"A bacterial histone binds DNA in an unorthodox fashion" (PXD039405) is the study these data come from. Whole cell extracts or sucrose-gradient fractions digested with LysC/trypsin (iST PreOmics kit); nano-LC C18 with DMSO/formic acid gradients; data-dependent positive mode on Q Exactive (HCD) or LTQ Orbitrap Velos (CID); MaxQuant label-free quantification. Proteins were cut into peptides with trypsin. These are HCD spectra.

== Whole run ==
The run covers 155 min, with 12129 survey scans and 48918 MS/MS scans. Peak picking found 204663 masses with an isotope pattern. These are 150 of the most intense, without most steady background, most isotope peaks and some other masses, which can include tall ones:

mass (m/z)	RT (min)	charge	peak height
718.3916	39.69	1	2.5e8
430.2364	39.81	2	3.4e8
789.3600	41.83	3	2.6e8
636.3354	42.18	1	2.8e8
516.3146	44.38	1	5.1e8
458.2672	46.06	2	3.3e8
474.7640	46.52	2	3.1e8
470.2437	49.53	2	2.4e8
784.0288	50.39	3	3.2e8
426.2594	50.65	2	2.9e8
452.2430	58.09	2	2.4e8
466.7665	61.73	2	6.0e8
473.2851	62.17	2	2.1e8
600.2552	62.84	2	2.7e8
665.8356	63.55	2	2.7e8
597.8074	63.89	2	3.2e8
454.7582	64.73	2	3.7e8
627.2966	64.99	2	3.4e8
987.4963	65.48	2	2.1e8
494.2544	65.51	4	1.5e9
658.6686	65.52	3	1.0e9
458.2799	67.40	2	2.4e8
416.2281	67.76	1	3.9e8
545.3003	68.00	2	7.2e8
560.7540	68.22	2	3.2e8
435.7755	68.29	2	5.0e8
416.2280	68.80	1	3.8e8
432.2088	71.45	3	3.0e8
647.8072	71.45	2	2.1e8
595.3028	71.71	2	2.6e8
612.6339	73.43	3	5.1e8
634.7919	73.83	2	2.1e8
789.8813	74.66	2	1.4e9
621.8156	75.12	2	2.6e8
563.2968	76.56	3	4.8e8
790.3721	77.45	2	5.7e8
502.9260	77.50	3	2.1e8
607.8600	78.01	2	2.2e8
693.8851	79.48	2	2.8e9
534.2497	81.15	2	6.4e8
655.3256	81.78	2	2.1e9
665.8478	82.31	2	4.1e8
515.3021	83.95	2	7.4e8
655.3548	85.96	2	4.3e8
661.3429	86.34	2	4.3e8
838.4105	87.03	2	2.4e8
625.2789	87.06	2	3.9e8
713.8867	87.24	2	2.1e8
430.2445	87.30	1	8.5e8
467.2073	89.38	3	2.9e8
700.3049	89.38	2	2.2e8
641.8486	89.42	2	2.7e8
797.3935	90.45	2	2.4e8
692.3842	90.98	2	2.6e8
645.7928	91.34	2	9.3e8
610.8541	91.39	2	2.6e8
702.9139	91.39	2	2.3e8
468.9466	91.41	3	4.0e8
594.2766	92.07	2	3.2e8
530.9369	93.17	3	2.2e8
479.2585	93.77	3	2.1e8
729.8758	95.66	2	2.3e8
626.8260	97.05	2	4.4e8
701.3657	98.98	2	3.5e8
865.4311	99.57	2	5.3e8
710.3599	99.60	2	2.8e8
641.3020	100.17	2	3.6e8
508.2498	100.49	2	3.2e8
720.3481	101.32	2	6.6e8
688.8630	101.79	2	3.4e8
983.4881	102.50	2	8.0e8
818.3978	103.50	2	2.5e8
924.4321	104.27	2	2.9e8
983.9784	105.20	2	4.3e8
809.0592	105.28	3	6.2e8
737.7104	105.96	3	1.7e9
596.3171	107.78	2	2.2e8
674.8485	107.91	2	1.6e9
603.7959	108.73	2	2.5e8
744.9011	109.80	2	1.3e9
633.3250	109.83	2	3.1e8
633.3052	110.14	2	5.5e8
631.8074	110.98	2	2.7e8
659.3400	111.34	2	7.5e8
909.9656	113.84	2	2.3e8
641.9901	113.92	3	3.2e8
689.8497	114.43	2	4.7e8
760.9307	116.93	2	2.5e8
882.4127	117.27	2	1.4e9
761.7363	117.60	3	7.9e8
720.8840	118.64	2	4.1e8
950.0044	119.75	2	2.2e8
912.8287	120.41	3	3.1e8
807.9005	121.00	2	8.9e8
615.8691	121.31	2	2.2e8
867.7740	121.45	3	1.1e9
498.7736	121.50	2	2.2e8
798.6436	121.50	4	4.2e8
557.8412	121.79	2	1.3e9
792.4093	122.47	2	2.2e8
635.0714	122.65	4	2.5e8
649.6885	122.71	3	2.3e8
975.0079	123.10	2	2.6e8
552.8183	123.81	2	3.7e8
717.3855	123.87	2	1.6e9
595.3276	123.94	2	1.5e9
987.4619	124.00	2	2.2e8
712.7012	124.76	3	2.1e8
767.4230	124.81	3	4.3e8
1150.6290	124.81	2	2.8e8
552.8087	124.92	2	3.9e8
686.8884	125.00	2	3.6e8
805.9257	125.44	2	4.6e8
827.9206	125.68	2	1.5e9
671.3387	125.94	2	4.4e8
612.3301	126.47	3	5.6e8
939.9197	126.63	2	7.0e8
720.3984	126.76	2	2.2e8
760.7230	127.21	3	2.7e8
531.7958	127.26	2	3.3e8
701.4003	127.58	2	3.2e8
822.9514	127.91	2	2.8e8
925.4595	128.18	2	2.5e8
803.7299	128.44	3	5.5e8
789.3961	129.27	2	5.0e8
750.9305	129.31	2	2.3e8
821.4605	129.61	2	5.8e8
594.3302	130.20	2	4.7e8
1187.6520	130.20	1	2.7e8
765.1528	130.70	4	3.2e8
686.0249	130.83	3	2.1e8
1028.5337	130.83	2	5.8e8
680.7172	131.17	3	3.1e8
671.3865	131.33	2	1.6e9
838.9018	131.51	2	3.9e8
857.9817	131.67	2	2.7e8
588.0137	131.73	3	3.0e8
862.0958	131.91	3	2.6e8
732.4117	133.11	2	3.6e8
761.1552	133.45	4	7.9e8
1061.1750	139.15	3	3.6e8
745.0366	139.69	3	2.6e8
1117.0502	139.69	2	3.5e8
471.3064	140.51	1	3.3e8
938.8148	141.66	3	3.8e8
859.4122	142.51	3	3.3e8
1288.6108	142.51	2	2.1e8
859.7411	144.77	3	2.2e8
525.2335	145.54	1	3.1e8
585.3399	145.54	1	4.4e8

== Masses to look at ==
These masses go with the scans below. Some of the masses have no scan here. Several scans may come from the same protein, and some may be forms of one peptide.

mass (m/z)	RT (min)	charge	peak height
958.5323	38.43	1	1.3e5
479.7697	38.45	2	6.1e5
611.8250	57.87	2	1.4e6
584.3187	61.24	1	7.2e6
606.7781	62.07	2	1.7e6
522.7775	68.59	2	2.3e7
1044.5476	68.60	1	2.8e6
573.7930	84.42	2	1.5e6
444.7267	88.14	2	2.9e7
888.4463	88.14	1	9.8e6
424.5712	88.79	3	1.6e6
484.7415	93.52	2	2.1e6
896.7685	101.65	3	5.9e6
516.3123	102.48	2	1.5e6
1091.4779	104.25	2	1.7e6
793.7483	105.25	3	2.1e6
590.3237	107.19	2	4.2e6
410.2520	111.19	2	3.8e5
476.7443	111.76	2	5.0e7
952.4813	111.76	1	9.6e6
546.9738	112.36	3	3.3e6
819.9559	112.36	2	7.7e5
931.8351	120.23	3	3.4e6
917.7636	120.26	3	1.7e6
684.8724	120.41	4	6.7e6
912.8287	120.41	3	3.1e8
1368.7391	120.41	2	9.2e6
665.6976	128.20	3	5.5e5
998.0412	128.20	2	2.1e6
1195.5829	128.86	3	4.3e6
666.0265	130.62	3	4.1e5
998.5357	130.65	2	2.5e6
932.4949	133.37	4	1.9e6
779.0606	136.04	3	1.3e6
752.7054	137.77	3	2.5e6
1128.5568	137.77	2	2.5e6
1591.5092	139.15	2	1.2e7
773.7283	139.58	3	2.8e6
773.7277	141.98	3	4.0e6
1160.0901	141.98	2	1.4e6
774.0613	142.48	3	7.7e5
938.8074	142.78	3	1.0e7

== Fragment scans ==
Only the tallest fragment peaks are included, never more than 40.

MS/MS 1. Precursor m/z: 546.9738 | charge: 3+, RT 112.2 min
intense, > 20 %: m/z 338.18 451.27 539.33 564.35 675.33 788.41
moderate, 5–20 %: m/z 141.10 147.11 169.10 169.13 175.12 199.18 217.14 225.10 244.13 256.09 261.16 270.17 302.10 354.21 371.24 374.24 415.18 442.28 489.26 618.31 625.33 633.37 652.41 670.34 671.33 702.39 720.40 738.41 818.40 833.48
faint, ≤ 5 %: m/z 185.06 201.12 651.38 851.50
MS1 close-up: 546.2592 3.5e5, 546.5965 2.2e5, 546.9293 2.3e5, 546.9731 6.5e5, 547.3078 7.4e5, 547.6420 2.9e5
Identified fragments: 147.11: y1, 261.16: y2, 374.24: y3, 489.26: y4, 618.31: y5, 675.33: y6, 788.41: y7, 225.10: b2, 338.18: b3, 451.27: b4, 564.35: b5, 651.38: b6, 738.41: b7, 851.50: b8, 244.13: y2-NH3, 633.37: b6-H2O, 720.40: b7-H2O, 833.48: b8-H2O, 201.12: int IS, 302.10: int GED, 415.18: int LGED
Candidates, best first:
  SHILISSLLGEDLNK	secure, 99%
Source protein: Outer membrane lipoprotein carrier protein (lolA, Q6MGT0)

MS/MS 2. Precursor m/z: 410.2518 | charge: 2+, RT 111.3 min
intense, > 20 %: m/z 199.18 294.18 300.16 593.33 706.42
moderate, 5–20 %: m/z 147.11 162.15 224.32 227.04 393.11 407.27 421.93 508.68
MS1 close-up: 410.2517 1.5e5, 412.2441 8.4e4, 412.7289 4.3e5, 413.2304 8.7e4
Identified fragments: 147.11: y1, 294.18: y2, 407.27: y3, 593.33: y5, 706.42: y6, 199.18: a2, 300.16: int IGE
Candidates, best first:
  LIGEIFK	probable, 85%
Source protein: Uncharacterized protein (Bd2680, Q6MJT8)

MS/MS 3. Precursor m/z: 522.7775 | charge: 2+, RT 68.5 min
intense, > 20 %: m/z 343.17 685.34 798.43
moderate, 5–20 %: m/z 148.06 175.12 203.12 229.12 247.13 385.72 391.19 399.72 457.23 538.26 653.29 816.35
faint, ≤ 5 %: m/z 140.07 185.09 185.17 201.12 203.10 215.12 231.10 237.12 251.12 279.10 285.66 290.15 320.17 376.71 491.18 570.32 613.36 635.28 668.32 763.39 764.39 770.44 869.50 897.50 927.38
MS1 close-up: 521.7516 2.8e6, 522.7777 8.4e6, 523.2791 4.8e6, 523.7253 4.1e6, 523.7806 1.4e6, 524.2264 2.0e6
Identified fragments: 148.06: y1, 247.13: y2, 320.17: b2, 457.23: b3, 570.32: b4, 285.66: b4(2+), 685.34: b5, 343.17: b5(2+), 798.43: b6, 399.72: b6(2+), 897.50: b7, 229.12: y2-H2O, 668.32: b5-NH3, 869.50: a7
Candidates, best first:
  RYHLDIVE	secure, 99%
Source protein: RNA-binding protein KhpA (khpA, Q6ML95)
Likely also present: ETYDFTDR [z=2] - 175.12: y1, 231.10: b2, 290.15: y2, 391.19: y3, 538.26: y4, 653.29: y5, 816.35: y6

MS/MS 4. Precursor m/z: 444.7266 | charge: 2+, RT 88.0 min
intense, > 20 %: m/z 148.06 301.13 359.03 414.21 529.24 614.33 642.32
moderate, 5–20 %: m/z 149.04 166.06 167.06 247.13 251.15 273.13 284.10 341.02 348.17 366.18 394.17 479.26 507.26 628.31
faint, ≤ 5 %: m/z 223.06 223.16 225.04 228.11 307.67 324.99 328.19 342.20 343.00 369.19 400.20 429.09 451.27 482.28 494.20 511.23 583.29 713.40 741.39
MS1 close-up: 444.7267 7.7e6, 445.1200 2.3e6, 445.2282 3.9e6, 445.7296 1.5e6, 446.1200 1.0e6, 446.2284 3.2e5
Against scan 3, this peptide measures about 156.10 Da lighter. Recurring here: scan 3's y1 and y2. Shifted by that mass: that scan's b3 to 301.13 (b2 here), b4 to 414.21 (b3 here), b5 to 529.24 (b4 here), b6 to 642.32 (b5 here), b7 to 741.39 (b6 here).
Identified fragments: 148.06: y1, 247.13: y2, 301.13: b2, 414.21: b3, 529.24: b4, 642.32: b5, 741.39: b6, 342.20: y3-H2O, 511.23: b4-H2O, 273.13: a2, 614.33: a5, 713.40: a6, 223.16: int HL-CO, 251.15: int HL, 328.19: int DIV, 366.18: int HLD, 479.26: int HLDI
Candidates, best first:
  YHLDIVE	secure, 99%
Source protein: RNA-binding protein KhpA (khpA, Q6ML95)

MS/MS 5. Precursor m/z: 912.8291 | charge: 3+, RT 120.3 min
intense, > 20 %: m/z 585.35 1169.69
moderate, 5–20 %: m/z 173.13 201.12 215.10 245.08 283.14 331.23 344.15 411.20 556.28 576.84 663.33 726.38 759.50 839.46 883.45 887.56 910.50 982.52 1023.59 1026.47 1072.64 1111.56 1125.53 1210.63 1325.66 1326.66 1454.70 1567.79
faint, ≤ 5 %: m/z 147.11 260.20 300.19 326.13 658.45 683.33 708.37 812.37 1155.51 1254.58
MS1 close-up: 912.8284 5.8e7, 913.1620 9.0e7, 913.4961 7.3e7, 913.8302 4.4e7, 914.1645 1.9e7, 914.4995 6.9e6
Identified fragments: 147.11: y1, 260.20: y2, 331.23: y3, 658.45: y6, 759.50: y7, 887.56: y8, 1072.64: y10, 1169.69: y11, 585.35: y11(2+), 201.12: b2, 300.19: b3, 883.45: b8, 982.52: b9, 1111.56: b10, 556.28: b10(2+), 1210.63: b11, 1325.66: b12, 663.33: b12(2+), 1454.70: b13, 1567.79: b14, 576.84: y11-NH3(2+), 173.13: a2, 215.10: int VD, 245.08: int DE, 283.14: int PGQ, 326.13: int EVD-H2O, 344.15: int EVD, 411.20: int PGQQ, 1326.66: b12 13C
Candidates, best first:
  SLVDKPENVEVDEIPGQQTTLLALK	secure, 99%
Source protein: RNA-binding protein KhpA (khpA, Q6ML95)

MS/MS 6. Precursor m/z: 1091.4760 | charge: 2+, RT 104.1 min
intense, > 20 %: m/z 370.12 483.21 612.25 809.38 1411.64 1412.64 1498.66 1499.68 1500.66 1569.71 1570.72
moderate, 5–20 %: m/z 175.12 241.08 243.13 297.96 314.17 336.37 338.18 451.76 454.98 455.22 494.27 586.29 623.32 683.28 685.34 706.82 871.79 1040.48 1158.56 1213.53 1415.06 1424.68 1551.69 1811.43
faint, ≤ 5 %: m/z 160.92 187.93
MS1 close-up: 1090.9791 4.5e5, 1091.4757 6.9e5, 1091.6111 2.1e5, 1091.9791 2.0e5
Identified fragments: -
Candidates, best first: none found

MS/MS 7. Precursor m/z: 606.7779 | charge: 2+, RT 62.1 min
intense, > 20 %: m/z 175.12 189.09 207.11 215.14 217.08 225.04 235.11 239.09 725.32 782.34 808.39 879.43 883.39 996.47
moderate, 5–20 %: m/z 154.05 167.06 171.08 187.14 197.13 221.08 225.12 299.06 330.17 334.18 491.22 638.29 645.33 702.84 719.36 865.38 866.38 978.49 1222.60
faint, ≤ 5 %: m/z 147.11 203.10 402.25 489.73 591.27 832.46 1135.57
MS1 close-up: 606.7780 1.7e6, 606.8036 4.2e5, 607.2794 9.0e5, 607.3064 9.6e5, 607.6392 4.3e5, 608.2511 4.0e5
Identified fragments: 175.12: y1, 491.22: y4, 638.29: y5, 725.32: y6, 782.34: y7, 883.39: y8, 996.47: y9, 217.08: b2, 330.17: b3, 865.38: y8-H2O, 489.73: y9-H2O(2+), 189.09: a2, 187.14: int LT-CO, 197.13: int LT-H2O, 207.11: int SF-CO, 215.14: int LT, 235.11: int SF
Candidates, best first:
  SELTGSFNSDR	secure, 99%
Source protein: Uncharacterized protein (Bd3832, Q6MGT9)

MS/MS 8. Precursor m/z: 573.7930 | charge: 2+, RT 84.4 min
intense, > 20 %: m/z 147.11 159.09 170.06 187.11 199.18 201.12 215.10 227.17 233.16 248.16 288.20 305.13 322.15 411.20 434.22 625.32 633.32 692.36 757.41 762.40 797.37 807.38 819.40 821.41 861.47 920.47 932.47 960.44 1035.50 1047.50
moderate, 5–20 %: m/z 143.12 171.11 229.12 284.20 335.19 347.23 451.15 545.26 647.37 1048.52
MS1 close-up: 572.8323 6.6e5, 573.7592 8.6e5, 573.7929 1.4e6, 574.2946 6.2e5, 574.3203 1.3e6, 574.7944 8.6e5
Identified fragments: 147.11: y1, 819.40: y7, 1047.50: y9, 229.12: b2, 434.22: b8-H2O(2+), 201.12: a2
Candidates, best first:
  VEVSVHFSDK	uncertain, 40%
Source protein: HTH lysR-type domain-containing protein (AZI87_05535, A0A162GQB1), if the peptide is right

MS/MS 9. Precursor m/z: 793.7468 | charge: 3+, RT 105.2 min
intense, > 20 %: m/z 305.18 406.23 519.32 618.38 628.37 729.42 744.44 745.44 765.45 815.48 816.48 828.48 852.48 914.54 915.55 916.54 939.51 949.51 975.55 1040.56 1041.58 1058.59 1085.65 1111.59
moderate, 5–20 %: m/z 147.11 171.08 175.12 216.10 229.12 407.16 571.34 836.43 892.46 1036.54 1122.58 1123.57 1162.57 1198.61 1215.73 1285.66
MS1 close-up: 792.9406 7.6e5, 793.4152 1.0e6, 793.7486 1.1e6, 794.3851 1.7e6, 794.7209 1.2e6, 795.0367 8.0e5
Identified fragments: 147.11: y1, 305.18: y3, 406.23: y4, 519.32: y5, 618.38: y6, 765.45: y7, 852.48: y8, 939.51: y9, 1040.56: y10, 1111.59: y11, 1198.61: y12, 836.43: b8, 949.51: b9, 1036.54: b10, 1123.57: b11, 1162.57: b12-H2O, 216.10: int GSA, 229.12: int DL
Candidates, best first:
  GVLNVHTDLSSGSATSSFVITSAK as its M+1 isotope	secure, 99%
Source protein: Uncharacterized protein (Bd3832, Q6MGT9)

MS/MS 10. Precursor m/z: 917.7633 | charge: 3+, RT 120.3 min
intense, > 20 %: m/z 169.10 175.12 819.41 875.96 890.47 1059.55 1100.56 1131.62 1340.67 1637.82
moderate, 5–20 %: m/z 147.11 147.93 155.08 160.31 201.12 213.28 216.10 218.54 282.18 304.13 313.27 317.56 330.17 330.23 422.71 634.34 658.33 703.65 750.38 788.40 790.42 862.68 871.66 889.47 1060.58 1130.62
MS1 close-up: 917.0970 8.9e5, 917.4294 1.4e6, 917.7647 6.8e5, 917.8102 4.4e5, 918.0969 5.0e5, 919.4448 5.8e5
Identified fragments: -
Candidates, best first: no peptide assigned

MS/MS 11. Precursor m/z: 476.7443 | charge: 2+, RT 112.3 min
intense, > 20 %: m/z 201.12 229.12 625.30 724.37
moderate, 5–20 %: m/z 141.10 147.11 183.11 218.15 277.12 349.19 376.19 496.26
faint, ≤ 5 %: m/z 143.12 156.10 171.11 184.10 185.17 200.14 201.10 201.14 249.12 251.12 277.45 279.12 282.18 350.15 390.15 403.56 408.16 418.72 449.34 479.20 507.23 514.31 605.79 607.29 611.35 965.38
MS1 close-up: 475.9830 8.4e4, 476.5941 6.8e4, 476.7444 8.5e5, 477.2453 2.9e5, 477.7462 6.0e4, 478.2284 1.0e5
Identified fragments: 147.11: y1, 218.15: y2, 349.19: y3, 496.26: y4, 625.30: y5, 724.37: y6, 229.12: b2, 200.14: y2-H2O, 607.29: y5-H2O, 201.12: a2, 249.12: int EF-CO, 251.12: int FM-CO, 277.12: int EF, 279.12: int FM, 350.15: int FMA, 376.19: int VEF, 390.15: int EFM-H2O, 408.16: int EFM, 507.23: int VEFM
Candidates, best first:
  DLVEFMAK	secure, 99%
Source protein: RNA-binding protein KhpA (khpA, Q6ML95)

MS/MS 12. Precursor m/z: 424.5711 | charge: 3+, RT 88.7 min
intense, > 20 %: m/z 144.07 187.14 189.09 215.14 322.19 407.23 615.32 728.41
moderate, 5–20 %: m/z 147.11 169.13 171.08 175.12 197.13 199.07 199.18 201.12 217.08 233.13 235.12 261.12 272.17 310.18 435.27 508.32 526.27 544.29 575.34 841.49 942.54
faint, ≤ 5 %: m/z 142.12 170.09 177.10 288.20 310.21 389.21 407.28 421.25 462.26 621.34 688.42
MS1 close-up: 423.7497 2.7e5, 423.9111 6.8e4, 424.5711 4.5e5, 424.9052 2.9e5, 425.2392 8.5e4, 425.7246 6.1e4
Identified fragments: 147.11: y1, 310.18: y2, 407.23: y3, 615.32: y5, 841.49: y7, 421.25: y7(2+), 942.54: y8, 217.08: b2, 389.21: y3-H2O, 526.27: y4-H2O, 199.07: b2-H2O, 189.09: a2, 187.14: int TL-CO, 197.13: int TL-H2O, 215.14: int TL, 233.13: int PY-CO, 235.12: int HP, 261.12: int PY, 322.19: int LAH, 435.27: int ILAH
Candidates, best first:
  DTLTILAHPYK	secure, 99%
Source protein: Uncharacterized protein (Bd3832, Q6MGT9)

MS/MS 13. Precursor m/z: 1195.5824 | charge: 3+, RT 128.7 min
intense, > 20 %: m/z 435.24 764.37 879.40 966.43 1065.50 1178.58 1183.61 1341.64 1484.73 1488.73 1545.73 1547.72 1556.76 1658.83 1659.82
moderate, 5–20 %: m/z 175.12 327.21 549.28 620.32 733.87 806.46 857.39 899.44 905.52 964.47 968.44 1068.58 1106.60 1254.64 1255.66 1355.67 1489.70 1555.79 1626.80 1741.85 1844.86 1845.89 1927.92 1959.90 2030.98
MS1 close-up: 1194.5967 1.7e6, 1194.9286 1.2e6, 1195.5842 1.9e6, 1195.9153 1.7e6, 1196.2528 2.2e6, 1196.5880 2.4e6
Identified fragments: 175.12: y1, 435.24: y3, 549.28: y4, 620.32: y5, 764.37: y7, 879.40: y8, 966.43: y9, 1065.50: y10, 1178.58: y11, 1341.64: y12, 1488.73: y13, 1545.73: y14, 1658.83: y15, 1844.86: y17, 327.21: b3, 806.46: b8, 905.52: b9, 1068.58: b10, 1183.61: b11, 1254.64: b12, 1355.67: b13, 1484.73: b14, 1555.79: b15, 1626.80: b16, 899.44: b18(2+), 733.87: b14-H2O(2+)
Candidates, best first:
  GLRPPVGEVYDATEAANGELGFYLVSDGSANPYR	secure, 99%
Source protein: NADH-quinone oxidoreductase subunit C/D (nuoC, Q6MIR5)

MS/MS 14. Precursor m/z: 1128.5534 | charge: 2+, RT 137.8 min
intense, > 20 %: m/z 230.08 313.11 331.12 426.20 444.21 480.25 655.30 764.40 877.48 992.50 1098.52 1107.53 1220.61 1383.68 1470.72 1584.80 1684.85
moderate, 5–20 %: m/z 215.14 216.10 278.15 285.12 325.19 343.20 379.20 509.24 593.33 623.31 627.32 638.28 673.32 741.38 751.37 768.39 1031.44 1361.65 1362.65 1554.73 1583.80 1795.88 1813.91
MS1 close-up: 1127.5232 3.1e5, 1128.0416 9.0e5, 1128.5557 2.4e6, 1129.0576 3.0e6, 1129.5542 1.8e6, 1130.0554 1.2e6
Identified fragments: 278.15: y2, 379.20: y3, 480.25: y4, 593.33: y5, 764.40: y7, 877.48: y8, 992.50: y9, 1107.53: y10, 1220.61: y11, 1383.68: y12, 1470.72: y13, 1583.80: y14, 1684.85: y15, 230.08: b2, 331.12: b3, 444.21: b4, 673.32: b6, 1795.88: y16-NH3, 313.11: b3-H2O, 426.20: b4-H2O, 655.30: b6-H2O, 768.39: b7-H2O, 215.14: int TL, 216.10: int NT, 325.19: int TLQ-H2O, 343.20: int TLQ, 1584.80: y14 13C
Candidates, best first:
  DNTLQTISYLDDIGNLTTMK	secure, 99%
Source protein: Outer membrane lipoprotein carrier protein (lolA, Q6MGT0)

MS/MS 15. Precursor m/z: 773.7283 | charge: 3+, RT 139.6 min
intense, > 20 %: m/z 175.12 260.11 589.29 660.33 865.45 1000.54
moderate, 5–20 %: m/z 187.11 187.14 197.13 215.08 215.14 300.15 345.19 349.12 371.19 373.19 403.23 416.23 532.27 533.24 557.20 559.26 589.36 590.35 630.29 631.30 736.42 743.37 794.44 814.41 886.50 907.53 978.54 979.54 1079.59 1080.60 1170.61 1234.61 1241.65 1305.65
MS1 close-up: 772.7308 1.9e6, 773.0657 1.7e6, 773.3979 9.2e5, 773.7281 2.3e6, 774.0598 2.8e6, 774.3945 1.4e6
Identified fragments: 175.12: y1, 403.23: y3, 532.27: y4, 589.29: y5, 660.33: y6, 886.50: y8, 1000.54: y9, 1234.61: y11, 1305.65: y12, 260.11: b3, 373.19: b4, 559.26: b6, 630.29: b7, 743.37: b8, 814.41: b9, 1170.61: y11-CH4SO, 1241.65: y12-CH4SO, 345.19: a4, 300.15: int LAD, 349.12: int SM[Oxidation]N, 371.19: int LADA
Candidates, best first:
  GAMLADAIATVASM[Oxidation]NLIAGELDR	secure, 99%
Source protein: NADH-quinone oxidoreductase subunit C/D (nuoC, Q6MIR5)

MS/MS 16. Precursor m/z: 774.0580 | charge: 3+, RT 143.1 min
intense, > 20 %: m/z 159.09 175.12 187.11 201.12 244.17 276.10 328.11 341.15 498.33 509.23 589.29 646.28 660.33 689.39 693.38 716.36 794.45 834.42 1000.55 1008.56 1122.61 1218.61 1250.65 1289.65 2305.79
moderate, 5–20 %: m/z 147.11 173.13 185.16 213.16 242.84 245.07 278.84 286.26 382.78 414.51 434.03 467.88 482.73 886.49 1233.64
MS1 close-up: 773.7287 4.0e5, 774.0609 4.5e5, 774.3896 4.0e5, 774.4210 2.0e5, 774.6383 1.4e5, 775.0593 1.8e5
Identified fragments: 175.12: y1, 589.29: y5, 660.33: y6, 886.49: y8, 1000.55: y9, 1218.61: y11, 1289.65: y12, 276.10: b3, 646.28: b7
Candidates, best first:
  GAM[Oxidation]LADAIATVASMNLIAGELDR as its M+1 isotope	probable, 90%
Source protein: NADH-quinone oxidoreductase subunit C/D (nuoC, Q6MIR5)

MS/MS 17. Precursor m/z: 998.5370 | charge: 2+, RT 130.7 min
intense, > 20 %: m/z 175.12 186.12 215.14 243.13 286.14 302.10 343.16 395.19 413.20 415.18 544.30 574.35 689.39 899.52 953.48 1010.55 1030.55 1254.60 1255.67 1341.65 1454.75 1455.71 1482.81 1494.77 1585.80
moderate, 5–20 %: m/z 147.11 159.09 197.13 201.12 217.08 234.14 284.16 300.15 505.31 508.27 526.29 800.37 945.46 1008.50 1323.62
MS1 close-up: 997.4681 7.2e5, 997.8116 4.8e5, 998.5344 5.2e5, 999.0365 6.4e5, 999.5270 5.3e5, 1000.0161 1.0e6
Identified fragments: 147.11: y1, 574.35: y6, 689.39: y7, 899.52: y9, 1482.81: y14, 302.10: b3, 415.18: b4, 1010.55: y10-NH3, 286.14: int LN[Deamidated]G, 300.15: int GEL, 343.16: int LN[Deamidated]GG
Candidates, best first:
  DGELVNIEVQPLN[Deamidated]GGLTVK	probable, 90%
Source protein: Outer membrane lipoprotein carrier protein (lolA, Q6MGT0)

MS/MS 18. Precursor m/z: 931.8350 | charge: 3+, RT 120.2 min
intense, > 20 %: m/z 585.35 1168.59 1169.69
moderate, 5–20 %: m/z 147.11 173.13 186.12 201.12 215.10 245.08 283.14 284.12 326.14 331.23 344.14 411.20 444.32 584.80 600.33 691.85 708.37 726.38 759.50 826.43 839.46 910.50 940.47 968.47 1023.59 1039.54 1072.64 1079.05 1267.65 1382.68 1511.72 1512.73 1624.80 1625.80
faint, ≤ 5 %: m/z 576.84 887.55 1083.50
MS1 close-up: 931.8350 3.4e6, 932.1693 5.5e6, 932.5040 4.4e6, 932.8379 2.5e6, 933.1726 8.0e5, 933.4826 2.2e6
Against scan 5, this peptide measures about 57.02 Da heavier. Recurring here: that scan's b2, y1, y3, y7, y8, y10, y11 and y11(2+). Moved by the same mass, divided by the ion's charge: that scan's b8 to 940.47, b9 to 1039.54, b10 to 1168.59, b10(2+) to 584.80, b11 to 1267.65.
Identified fragments: 147.11: y1, 331.23: y3, 444.32: y4, 759.50: y7, 887.55: y8, 1072.64: y10, 1169.69: y11, 585.35: y11(2+), 201.12: b2, 600.33: b5, 826.43: b7, 940.47: b8, 1039.54: b9, 1168.59: b10, 584.80: b10(2+), 1267.65: b11, 1382.68: b12, 691.85: b12(2+), 1511.72: b13, 1624.80: b14, 576.84: y11-NH3(2+), 173.13: a2, 215.10: int VD, 245.08: int DE, 283.14: int PGQ, 326.14: int EVD-H2O, 344.14: int EVD, 411.20: int PGQQ, 1512.73: b13 13C, 1625.80: b14 13C
Candidates, best first:
  SLVDK[Carbamidomethyl]PENVEVDEIPGQQTTLLALK	favoured, 70%
Source protein: RNA-binding protein KhpA (khpA, Q6ML95), if the peptide is right

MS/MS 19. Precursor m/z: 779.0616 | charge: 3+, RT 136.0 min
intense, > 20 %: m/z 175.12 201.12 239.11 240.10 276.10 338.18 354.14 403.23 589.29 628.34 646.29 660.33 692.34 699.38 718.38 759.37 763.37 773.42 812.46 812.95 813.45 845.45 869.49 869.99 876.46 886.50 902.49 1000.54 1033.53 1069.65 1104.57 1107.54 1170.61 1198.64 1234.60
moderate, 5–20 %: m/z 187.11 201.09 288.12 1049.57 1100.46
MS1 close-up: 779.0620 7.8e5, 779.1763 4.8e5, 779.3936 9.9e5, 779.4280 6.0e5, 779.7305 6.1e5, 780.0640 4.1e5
Against scan 15, this peptide measures about 16.00 Da heavier. Shared peaks include scan 15's y1, y3, y5, y6, y8, y9 and y11. Shifted by that mass: that scan's b3 to 276.10, b7 to 646.29, b8 to 759.37.
Identified fragments: 175.12: y1, 403.23: y3, 589.29: y5, 660.33: y6, 773.42: y7, 886.50: y8, 1000.54: y9, 1234.60: y11, 845.45: y16(2+), 276.10: b3, 646.29: b7, 759.37: b8, 1170.61: y11-CH4SO, 813.45: y16-CH4SO(2+), 201.12: int TV
Candidates, best first:
  GAM[Oxidation]LADAIATVASM[Oxidation]NLIAGELDR	secure, 99%
Source protein: NADH-quinone oxidoreductase subunit C/D (nuoC, Q6MIR5)

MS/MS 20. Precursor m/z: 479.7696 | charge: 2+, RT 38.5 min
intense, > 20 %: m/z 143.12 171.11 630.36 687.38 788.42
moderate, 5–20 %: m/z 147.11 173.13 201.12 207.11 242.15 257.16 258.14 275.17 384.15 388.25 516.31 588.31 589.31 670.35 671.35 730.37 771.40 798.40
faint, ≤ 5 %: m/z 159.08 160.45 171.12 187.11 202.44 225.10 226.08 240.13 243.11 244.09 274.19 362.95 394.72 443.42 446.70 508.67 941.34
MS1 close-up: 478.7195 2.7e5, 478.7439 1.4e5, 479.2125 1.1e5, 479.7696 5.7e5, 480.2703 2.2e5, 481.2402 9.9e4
Identified fragments: 147.11: y1, 275.17: y2, 388.25: y3, 516.31: y5, 630.36: y6, 687.38: y7, 788.42: y8, 394.72: y8(2+), 171.11: b2, 257.16: y2-H2O, 258.14: y2-NH3, 670.35: y7-NH3, 771.40: y8-NH3, 143.12: a2, 159.08: int TG, 173.13: int VT-CO, 201.12: int VT, 242.15: int LQ, 243.11: int NGA
Candidates, best first:
  AVTGNGALQK	secure, 99%
Source protein: Outer membrane lipoprotein carrier protein (lolA, Q6MGT0)

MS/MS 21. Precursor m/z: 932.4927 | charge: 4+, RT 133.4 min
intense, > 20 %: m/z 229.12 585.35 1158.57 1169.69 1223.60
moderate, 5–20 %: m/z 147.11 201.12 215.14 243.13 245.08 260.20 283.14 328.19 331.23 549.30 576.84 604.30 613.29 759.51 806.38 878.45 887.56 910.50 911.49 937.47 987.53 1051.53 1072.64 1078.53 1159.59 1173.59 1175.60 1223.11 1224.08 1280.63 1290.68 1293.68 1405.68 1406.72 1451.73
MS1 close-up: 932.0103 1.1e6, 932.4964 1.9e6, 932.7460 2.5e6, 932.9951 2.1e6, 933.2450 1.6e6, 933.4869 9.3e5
Against scan 5, this peptide measures about 990.48 Da heavier. Recurring here: scan 5's y1, y2, y3, y7, y8, y10, y11 and y11(2+). Moved by the same mass, divided by the ion's charge: that scan's b3 to 1290.68 (b11 here), b10(2+) to 1051.53 (b18(2+) here), b12(2+) to 1158.57 (b20(2+) here).
Identified fragments: 147.11: y1, 260.20: y2, 331.23: y3, 759.51: y7, 887.56: y8, 1072.64: y10, 1169.69: y11, 585.35: y11(2+), 229.12: b2, 328.19: b3, 604.30: b5, 806.38: b7, 1078.53: b9, 1290.68: b11, 1405.68: b12, 937.47: b16(2+), 1051.53: b18(2+), 1158.57: b20(2+), 1223.11: b21(2+), 576.84: y11-NH3(2+), 1173.59: b10-H2O, 201.12: a2, 215.14: int TL, 243.13: int EI, 245.08: int DE, 283.14: int PGQ, 613.29: int PGQQTT, 1223.60: b21(2+) 13C
Candidates, best first:
  DLVEFMAK[Carbamidomethyl]SLVDKPENVEVDEIPGQQTTLLALK	favoured, 70%
Source protein: RNA-binding protein KhpA (khpA, Q6ML95), if the peptide is right

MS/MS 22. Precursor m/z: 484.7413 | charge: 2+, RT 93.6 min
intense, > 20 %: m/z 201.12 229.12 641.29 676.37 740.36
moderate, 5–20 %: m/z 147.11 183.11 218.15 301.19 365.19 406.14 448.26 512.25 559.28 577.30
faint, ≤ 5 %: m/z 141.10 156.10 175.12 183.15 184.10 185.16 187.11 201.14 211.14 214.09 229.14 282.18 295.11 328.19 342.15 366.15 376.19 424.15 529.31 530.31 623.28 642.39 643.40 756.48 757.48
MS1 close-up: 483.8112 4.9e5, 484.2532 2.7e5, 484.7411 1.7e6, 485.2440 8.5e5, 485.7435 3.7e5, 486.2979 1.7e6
Against scan 11, the neutral mass is about 15.99 Da heavier. Shared peaks include scan 11's b2, y1 and y2. Shifted by that mass: that scan's y3 to 365.19, y4 to 512.25, y5 to 641.29, y6 to 740.36.
Identified fragments: 147.11: y1, 218.15: y2, 365.19: y3, 512.25: y4, 641.29: y5, 740.36: y6, 229.12: b2, 328.19: b3, 301.19: y3-CH4SO, 448.26: y4-CH4SO, 577.30: y5-CH4SO, 623.28: y5-H2O, 676.37: y6-CH4SO, 201.12: a2, 295.11: int FM[Oxidation], 366.15: int FM[Oxidation]A, 376.19: int VEF, 406.14: int EFM[Oxidation]-H2O, 424.15: int EFM[Oxidation]
Candidates, best first:
  DLVEFM[Oxidation]AK	secure, 99%
Source protein: RNA-binding protein KhpA (khpA, Q6ML95)

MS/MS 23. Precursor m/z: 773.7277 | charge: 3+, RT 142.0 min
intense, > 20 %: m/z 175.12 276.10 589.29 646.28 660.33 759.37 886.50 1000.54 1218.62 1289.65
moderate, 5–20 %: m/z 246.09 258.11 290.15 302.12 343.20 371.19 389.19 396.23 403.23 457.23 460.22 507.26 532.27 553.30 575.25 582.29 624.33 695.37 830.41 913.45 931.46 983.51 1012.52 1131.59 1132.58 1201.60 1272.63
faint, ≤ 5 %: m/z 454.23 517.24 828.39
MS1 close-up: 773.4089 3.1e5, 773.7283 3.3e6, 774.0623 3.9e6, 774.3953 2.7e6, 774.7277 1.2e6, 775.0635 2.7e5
The same precursor as scan 15, but 2 min later. A modification may sit on another residue here, which would move the fragments between the two sites. The peaks in common include scan 15's y1, y3, y4, y5, y6, y8 and y9.
Identified fragments: 175.12: y1, 290.15: y2, 403.23: y3, 532.27: y4, 589.29: y5, 660.33: y6, 886.50: y8, 1000.54: y9, 1131.59: y10, 1218.62: y11, 1289.65: y12, 276.10: b3, 389.19: b4, 460.22: b5, 575.25: b6, 646.28: b7, 759.37: b8, 830.41: b9, 931.46: b10, 983.51: y9-NH3, 1201.60: y11-NH3, 1272.63: y12-NH3, 396.23: b5-CH4SO, 582.29: b7-CH4SO, 695.37: b8-CH4SO, 913.45: b10-H2O, 1012.52: b11-H2O, 246.09: int MN, 258.11: int ADA, 343.20: int ATVA, 371.19: int LADA
Candidates, best first:
  GAM[Oxidation]LADAIATVASMNLIAGELDR	secure, 99%
Source protein: NADH-quinone oxidoreductase subunit C/D (nuoC, Q6MIR5)

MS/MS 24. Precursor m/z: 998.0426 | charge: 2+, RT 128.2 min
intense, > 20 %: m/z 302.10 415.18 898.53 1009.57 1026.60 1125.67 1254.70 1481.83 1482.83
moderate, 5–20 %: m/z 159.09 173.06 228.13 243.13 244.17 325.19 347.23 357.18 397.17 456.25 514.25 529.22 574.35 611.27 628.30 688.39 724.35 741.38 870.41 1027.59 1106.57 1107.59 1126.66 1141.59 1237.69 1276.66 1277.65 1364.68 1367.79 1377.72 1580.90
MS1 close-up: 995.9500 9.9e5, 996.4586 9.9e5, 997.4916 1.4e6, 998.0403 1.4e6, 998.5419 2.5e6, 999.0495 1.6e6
Compared with scan 17, this peptide measures about 0.99 Da lighter. The peaks in common include that scan's b3, b4 and y6. Moved by the same mass: that scan's y7 to 688.39, y9 to 898.53, y14 to 1481.83.
Identified fragments: 347.23: y3, 574.35: y6, 688.39: y7, 898.53: y9, 1026.60: y10, 1125.67: y11, 1254.70: y12, 1367.79: y13, 1481.83: y14, 1580.90: y15, 173.06: b2, 302.10: b3, 415.18: b4, 514.25: b5, 628.30: b6, 741.38: b7, 870.41: b8, 1009.57: y10-NH3, 1237.69: y12-NH3, 397.17: b4-H2O, 611.27: b6-NH3, 724.35: b7-NH3, 228.13: int NI, 243.13: int EL, 325.19: int VQP, 357.18: int NIE, 456.25: int ELVN, 1482.83: y14 13C
Candidates, best first:
  DGELVNIEVQPLNGGLTVK	secure, 99%
Source protein: Outer membrane lipoprotein carrier protein (lolA, Q6MGT0)

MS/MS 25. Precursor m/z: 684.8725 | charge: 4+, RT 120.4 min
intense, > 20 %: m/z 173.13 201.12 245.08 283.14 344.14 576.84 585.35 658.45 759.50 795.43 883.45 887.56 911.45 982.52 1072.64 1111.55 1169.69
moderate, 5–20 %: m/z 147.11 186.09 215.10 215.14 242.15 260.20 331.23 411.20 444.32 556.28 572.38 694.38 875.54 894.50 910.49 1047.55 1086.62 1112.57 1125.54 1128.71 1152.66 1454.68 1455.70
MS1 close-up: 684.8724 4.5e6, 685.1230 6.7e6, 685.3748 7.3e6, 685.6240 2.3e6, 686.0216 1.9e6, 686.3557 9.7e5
The same neutral mass as scan 5, at another charge and at about the same time. The peaks in common include that scan's y2, y3, y6, y7, y8, y10, y11 and y11(2+).
Identified fragments: 147.11: y1, 260.20: y2, 331.23: y3, 444.32: y4, 658.45: y6, 759.50: y7, 887.56: y8, 1072.64: y10, 1169.69: y11, 585.35: y11(2+), 201.12: b2, 883.45: b8, 982.52: b9, 1111.55: b10, 556.28: b10(2+), 1152.66: y11-NH3, 576.84: y11-NH3(2+), 173.13: a2, 186.09: int GQ, 215.10: int VD, 215.14: int TL, 245.08: int DE, 283.14: int PGQ, 344.14: int EVD, 411.20: int PGQQ
Candidates, best first:
  SLVDKPENVEVDEIPGQQTTLLALK	secure, 99%
Source protein: RNA-binding protein KhpA (khpA, Q6ML95)

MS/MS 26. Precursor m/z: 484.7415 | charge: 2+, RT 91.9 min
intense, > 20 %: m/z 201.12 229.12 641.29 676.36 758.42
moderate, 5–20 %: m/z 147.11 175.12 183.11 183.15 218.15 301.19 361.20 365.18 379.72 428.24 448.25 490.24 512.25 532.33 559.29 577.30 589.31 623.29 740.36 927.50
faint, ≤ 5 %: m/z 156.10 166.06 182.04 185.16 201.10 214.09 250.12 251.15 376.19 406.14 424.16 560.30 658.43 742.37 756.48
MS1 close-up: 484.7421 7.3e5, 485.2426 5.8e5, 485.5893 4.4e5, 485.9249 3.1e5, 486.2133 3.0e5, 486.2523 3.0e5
Same precursor as scan 22, but 2 min earlier. The peaks in common include scan 22's b2, y1, y2, y3, y4, y5 and y6.
Identified fragments: 147.11: y1, 218.15: y2, 365.18: y3, 512.25: y4, 641.29: y5, 740.36: y6, 229.12: b2, 301.19: y3-CH4SO, 448.25: y4-CH4SO, 577.30: y5-CH4SO, 623.29: y5-H2O, 676.36: y6-CH4SO, 201.12: a2, 376.19: int VEF
Candidates, best first:
  DLVEFM[Oxidation]AK	secure, 99%
Source protein: RNA-binding protein KhpA (khpA, Q6ML95)

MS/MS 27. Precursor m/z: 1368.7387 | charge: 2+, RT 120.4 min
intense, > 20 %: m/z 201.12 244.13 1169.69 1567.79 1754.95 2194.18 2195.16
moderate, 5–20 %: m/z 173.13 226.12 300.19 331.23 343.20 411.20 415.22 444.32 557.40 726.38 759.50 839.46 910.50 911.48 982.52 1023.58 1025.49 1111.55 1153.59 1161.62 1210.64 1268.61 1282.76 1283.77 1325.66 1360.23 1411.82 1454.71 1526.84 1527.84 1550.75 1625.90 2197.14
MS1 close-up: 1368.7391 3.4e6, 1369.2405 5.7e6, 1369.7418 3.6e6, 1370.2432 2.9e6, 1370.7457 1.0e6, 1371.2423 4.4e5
The same neutral mass as scan 25, in a different charge state and at about the same time. Shared peaks include scan 25's b2, b9, b10, y3, y4, y7 and y11.
Identified fragments: 331.23: y3, 444.32: y4, 557.40: y5, 759.50: y7, 1169.69: y11, 1282.76: y12, 1411.82: y13, 1526.84: y14, 1625.90: y15, 1754.95: y16, 2194.18: y20, 1161.62: y21(2+), 201.12: b2, 300.19: b3, 415.22: b4, 982.52: b9, 1111.55: b10, 1210.64: b11, 1325.66: b12, 1454.71: b13, 1567.79: b14, 1550.75: b14-NH3, 173.13: a2, 1360.23: p-NH3(2+), 244.13: int DK, 343.20: int VDK, 411.20: int PGQQ, 1283.77: y12 13C, 1527.84: y14 13C, 2195.16: y20 13C
Candidates, best first:
  SLVDKPENVEVDEIPGQQTTLLALK	secure, 99%
Source protein: RNA-binding protein KhpA (khpA, Q6ML95)

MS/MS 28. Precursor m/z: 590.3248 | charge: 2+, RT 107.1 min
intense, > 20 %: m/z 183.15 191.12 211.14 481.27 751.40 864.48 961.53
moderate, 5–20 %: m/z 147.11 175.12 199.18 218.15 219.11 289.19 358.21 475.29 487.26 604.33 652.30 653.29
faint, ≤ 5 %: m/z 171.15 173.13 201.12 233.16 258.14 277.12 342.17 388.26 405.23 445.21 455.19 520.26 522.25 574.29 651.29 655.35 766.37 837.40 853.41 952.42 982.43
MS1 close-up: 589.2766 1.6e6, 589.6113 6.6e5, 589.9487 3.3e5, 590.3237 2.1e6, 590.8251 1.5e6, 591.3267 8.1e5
Identified fragments: 147.11: y1, 218.15: y2, 289.19: y3, 388.26: y4, 475.29: y5, 604.33: y6, 751.40: y7, 864.48: y8, 961.53: y9, 481.27: y9(2+), 219.11: b2, 201.12: y2-NH3, 191.12: a2, 183.15: int PI-CO, 211.14: int PI, 258.14: int SVA, 277.12: int FE, 358.21: int PIF, 487.26: int PIFE
Candidates, best first:
  FAPIFESVAAK	secure, 99%
Source protein: Thioredoxin (trx, Q6MRB6)

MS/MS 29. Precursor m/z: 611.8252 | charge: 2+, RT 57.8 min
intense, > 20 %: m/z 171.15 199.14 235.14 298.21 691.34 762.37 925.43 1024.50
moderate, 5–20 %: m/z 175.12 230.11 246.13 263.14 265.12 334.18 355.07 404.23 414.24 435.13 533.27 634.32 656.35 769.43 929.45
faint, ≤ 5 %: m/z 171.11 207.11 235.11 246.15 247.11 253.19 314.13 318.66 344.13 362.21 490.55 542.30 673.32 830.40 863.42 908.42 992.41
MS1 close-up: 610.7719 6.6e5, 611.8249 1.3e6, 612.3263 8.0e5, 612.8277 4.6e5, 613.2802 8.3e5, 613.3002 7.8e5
Identified fragments: 175.12: y1, 246.15: y2, 404.23: y4, 533.27: y5, 634.32: y6, 691.34: y7, 762.37: y8, 925.43: y9, 1024.50: y10, 199.14: b2, 298.21: b3, 673.32: y7-H2O, 171.15: a2, 207.11: int YA-CO, 230.11: int AGT, 235.11: int YA, 235.14: int VY-CO, 263.14: int VY, 334.18: int VYA, 362.21: int VVY
Candidates, best first:
  VVVYAGTEASAR	secure, 99%
Source protein: Uncharacterized protein (Bd3832, Q6MGT9)

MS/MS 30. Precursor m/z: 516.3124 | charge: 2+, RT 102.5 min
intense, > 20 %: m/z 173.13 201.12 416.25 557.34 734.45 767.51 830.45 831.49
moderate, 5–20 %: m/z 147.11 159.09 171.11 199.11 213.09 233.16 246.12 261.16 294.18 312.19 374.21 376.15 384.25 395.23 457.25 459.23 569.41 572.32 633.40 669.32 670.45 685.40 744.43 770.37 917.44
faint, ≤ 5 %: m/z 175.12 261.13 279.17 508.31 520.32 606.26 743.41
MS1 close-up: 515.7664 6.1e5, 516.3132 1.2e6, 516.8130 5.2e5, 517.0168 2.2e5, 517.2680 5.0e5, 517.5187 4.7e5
Identified fragments: 147.11: y1, 520.32: y4, 633.40: y5, 734.45: y6, 416.25: y7(2+), 201.12: b2, 569.41: y5-CH4SO, 670.45: y6-CH4SO, 767.51: y7-CH4SO, 384.25: y7-CH4SO(2+), 173.13: a2, 171.11: int PT-CO, 199.11: int PT, 261.13: int LM[Oxidation], 312.19: int IPT, 374.21: int LM[Oxidation]I, 459.23: int PTLM[Oxidation], 685.40: int PTLM[Oxidation]II
Candidates, best first:
  SIPTLM[Oxidation]IIK	secure, 99%
Source protein: Thioredoxin (trx, Q6MRB6)
Likely also present: IFTPDYFK [z=2] - 261.16: b2, 294.18: y2, 457.25: y3, 669.32: y5, 770.37: y6, 917.44: y7

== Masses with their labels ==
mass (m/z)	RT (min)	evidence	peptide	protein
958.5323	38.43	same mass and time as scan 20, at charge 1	AVTGNGALQK	lolA
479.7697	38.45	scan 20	AVTGNGALQK	lolA
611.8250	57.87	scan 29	VVVYAGTEASAR	Uncharacterized protein (Q6MGT9)
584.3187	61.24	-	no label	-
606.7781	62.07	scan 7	SELTGSFNSDR	Uncharacterized protein (Q6MGT9)
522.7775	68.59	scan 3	RYHLDIVE	khpA
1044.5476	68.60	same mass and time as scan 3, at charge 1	RYHLDIVE	khpA
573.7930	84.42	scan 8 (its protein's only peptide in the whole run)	VEVSVHFSDK (only a guess)	HTH lysR-type domain-containing protein (A0A162GQB1), if the peptide is right (rests on one peptide)
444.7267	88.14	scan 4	YHLDIVE	khpA
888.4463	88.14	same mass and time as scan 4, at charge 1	YHLDIVE	khpA
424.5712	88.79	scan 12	DTLTILAHPYK	Uncharacterized protein (Q6MGT9)
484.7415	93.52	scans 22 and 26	DLVEFM[Oxidation]AK	khpA
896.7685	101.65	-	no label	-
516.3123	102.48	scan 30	SIPTLM[Oxidation]IIK	trx
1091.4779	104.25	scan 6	no label	-
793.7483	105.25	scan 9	GVLNVHTDLSSGSATSSFVITSAK as its M+1 isotope	Uncharacterized protein (Q6MGT9)
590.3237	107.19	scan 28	FAPIFESVAAK	trx
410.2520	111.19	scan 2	LIGEIFK	Uncharacterized protein (Q6MJT8)
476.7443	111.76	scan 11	DLVEFMAK	khpA
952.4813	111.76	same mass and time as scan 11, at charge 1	DLVEFMAK	khpA
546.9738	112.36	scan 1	SHILISSLLGEDLNK	lolA
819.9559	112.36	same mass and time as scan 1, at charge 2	SHILISSLLGEDLNK	lolA
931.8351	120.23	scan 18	SLVDK[Carbamidomethyl]PENVEVDEIPGQQTTLLALK (uncertain)	khpA, if the peptide is right
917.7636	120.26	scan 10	no label	-
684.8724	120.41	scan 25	SLVDKPENVEVDEIPGQQTTLLALK	khpA
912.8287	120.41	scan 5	SLVDKPENVEVDEIPGQQTTLLALK	khpA
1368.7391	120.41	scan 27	SLVDKPENVEVDEIPGQQTTLLALK	khpA
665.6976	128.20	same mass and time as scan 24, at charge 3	DGELVNIEVQPLNGGLTVK	lolA
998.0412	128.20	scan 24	DGELVNIEVQPLNGGLTVK	lolA
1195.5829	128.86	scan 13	GLRPPVGEVYDATEAANGELGFYLVSDGSANPYR	nuoC
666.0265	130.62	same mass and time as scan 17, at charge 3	DGELVNIEVQPLN[Deamidated]GGLTVK	lolA
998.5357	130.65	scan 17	DGELVNIEVQPLN[Deamidated]GGLTVK	lolA
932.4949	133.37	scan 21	DLVEFMAK[Carbamidomethyl]SLVDKPENVEVDEIPGQQTTLLALK (uncertain)	khpA, if the peptide is right
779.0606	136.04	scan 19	GAM[Oxidation]LADAIATVASM[Oxidation]NLIAGELDR	nuoC
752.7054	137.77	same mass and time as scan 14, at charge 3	DNTLQTISYLDDIGNLTTMK	lolA
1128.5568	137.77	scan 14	DNTLQTISYLDDIGNLTTMK	lolA
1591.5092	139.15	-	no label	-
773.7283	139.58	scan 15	GAMLADAIATVASM[Oxidation]NLIAGELDR	nuoC
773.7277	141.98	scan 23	GAM[Oxidation]LADAIATVASMNLIAGELDR	nuoC
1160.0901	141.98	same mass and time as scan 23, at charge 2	GAM[Oxidation]LADAIATVASMNLIAGELDR	nuoC
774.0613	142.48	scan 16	GAM[Oxidation]LADAIATVASMNLIAGELDR as its M+1 isotope	nuoC
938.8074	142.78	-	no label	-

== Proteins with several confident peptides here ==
- Scans 1, 14, 17, 20 and 24: 4 peptides of Outer membrane lipoprotein carrier protein (lolA, Q6MGT0). These scans cover residues 21-30, 117-131, 141-159 and 169-188 of its 216 residues.
- Scans 3, 4, 5, 11, 22, 25, 26 and 27: 4 peptides of RNA-binding protein KhpA (khpA, Q6ML95). These scans cover residues 10-42 and 76-83 of its 83 residues. Scans 18 and 21 may belong here too.
- Scans 7, 9, 12 and 29: 4 peptides of Uncharacterized protein (Bd3832, Q6MGT9). These scans cover residues 47-70, 147-157, 231-242 and 271-281 of its 403 residues.
- Scans 13, 15, 16, 19 and 23: 2 peptides of NADH-quinone oxidoreductase subunit C/D (nuoC, Q6MIR5). These scans cover residues 485-518 and 538-560 of its 560 residues.
- Scans 28 and 30: 2 peptides of Thioredoxin (trx, Q6MRB6). These scans cover residues 36-46 and 71-79 of its 116 residues.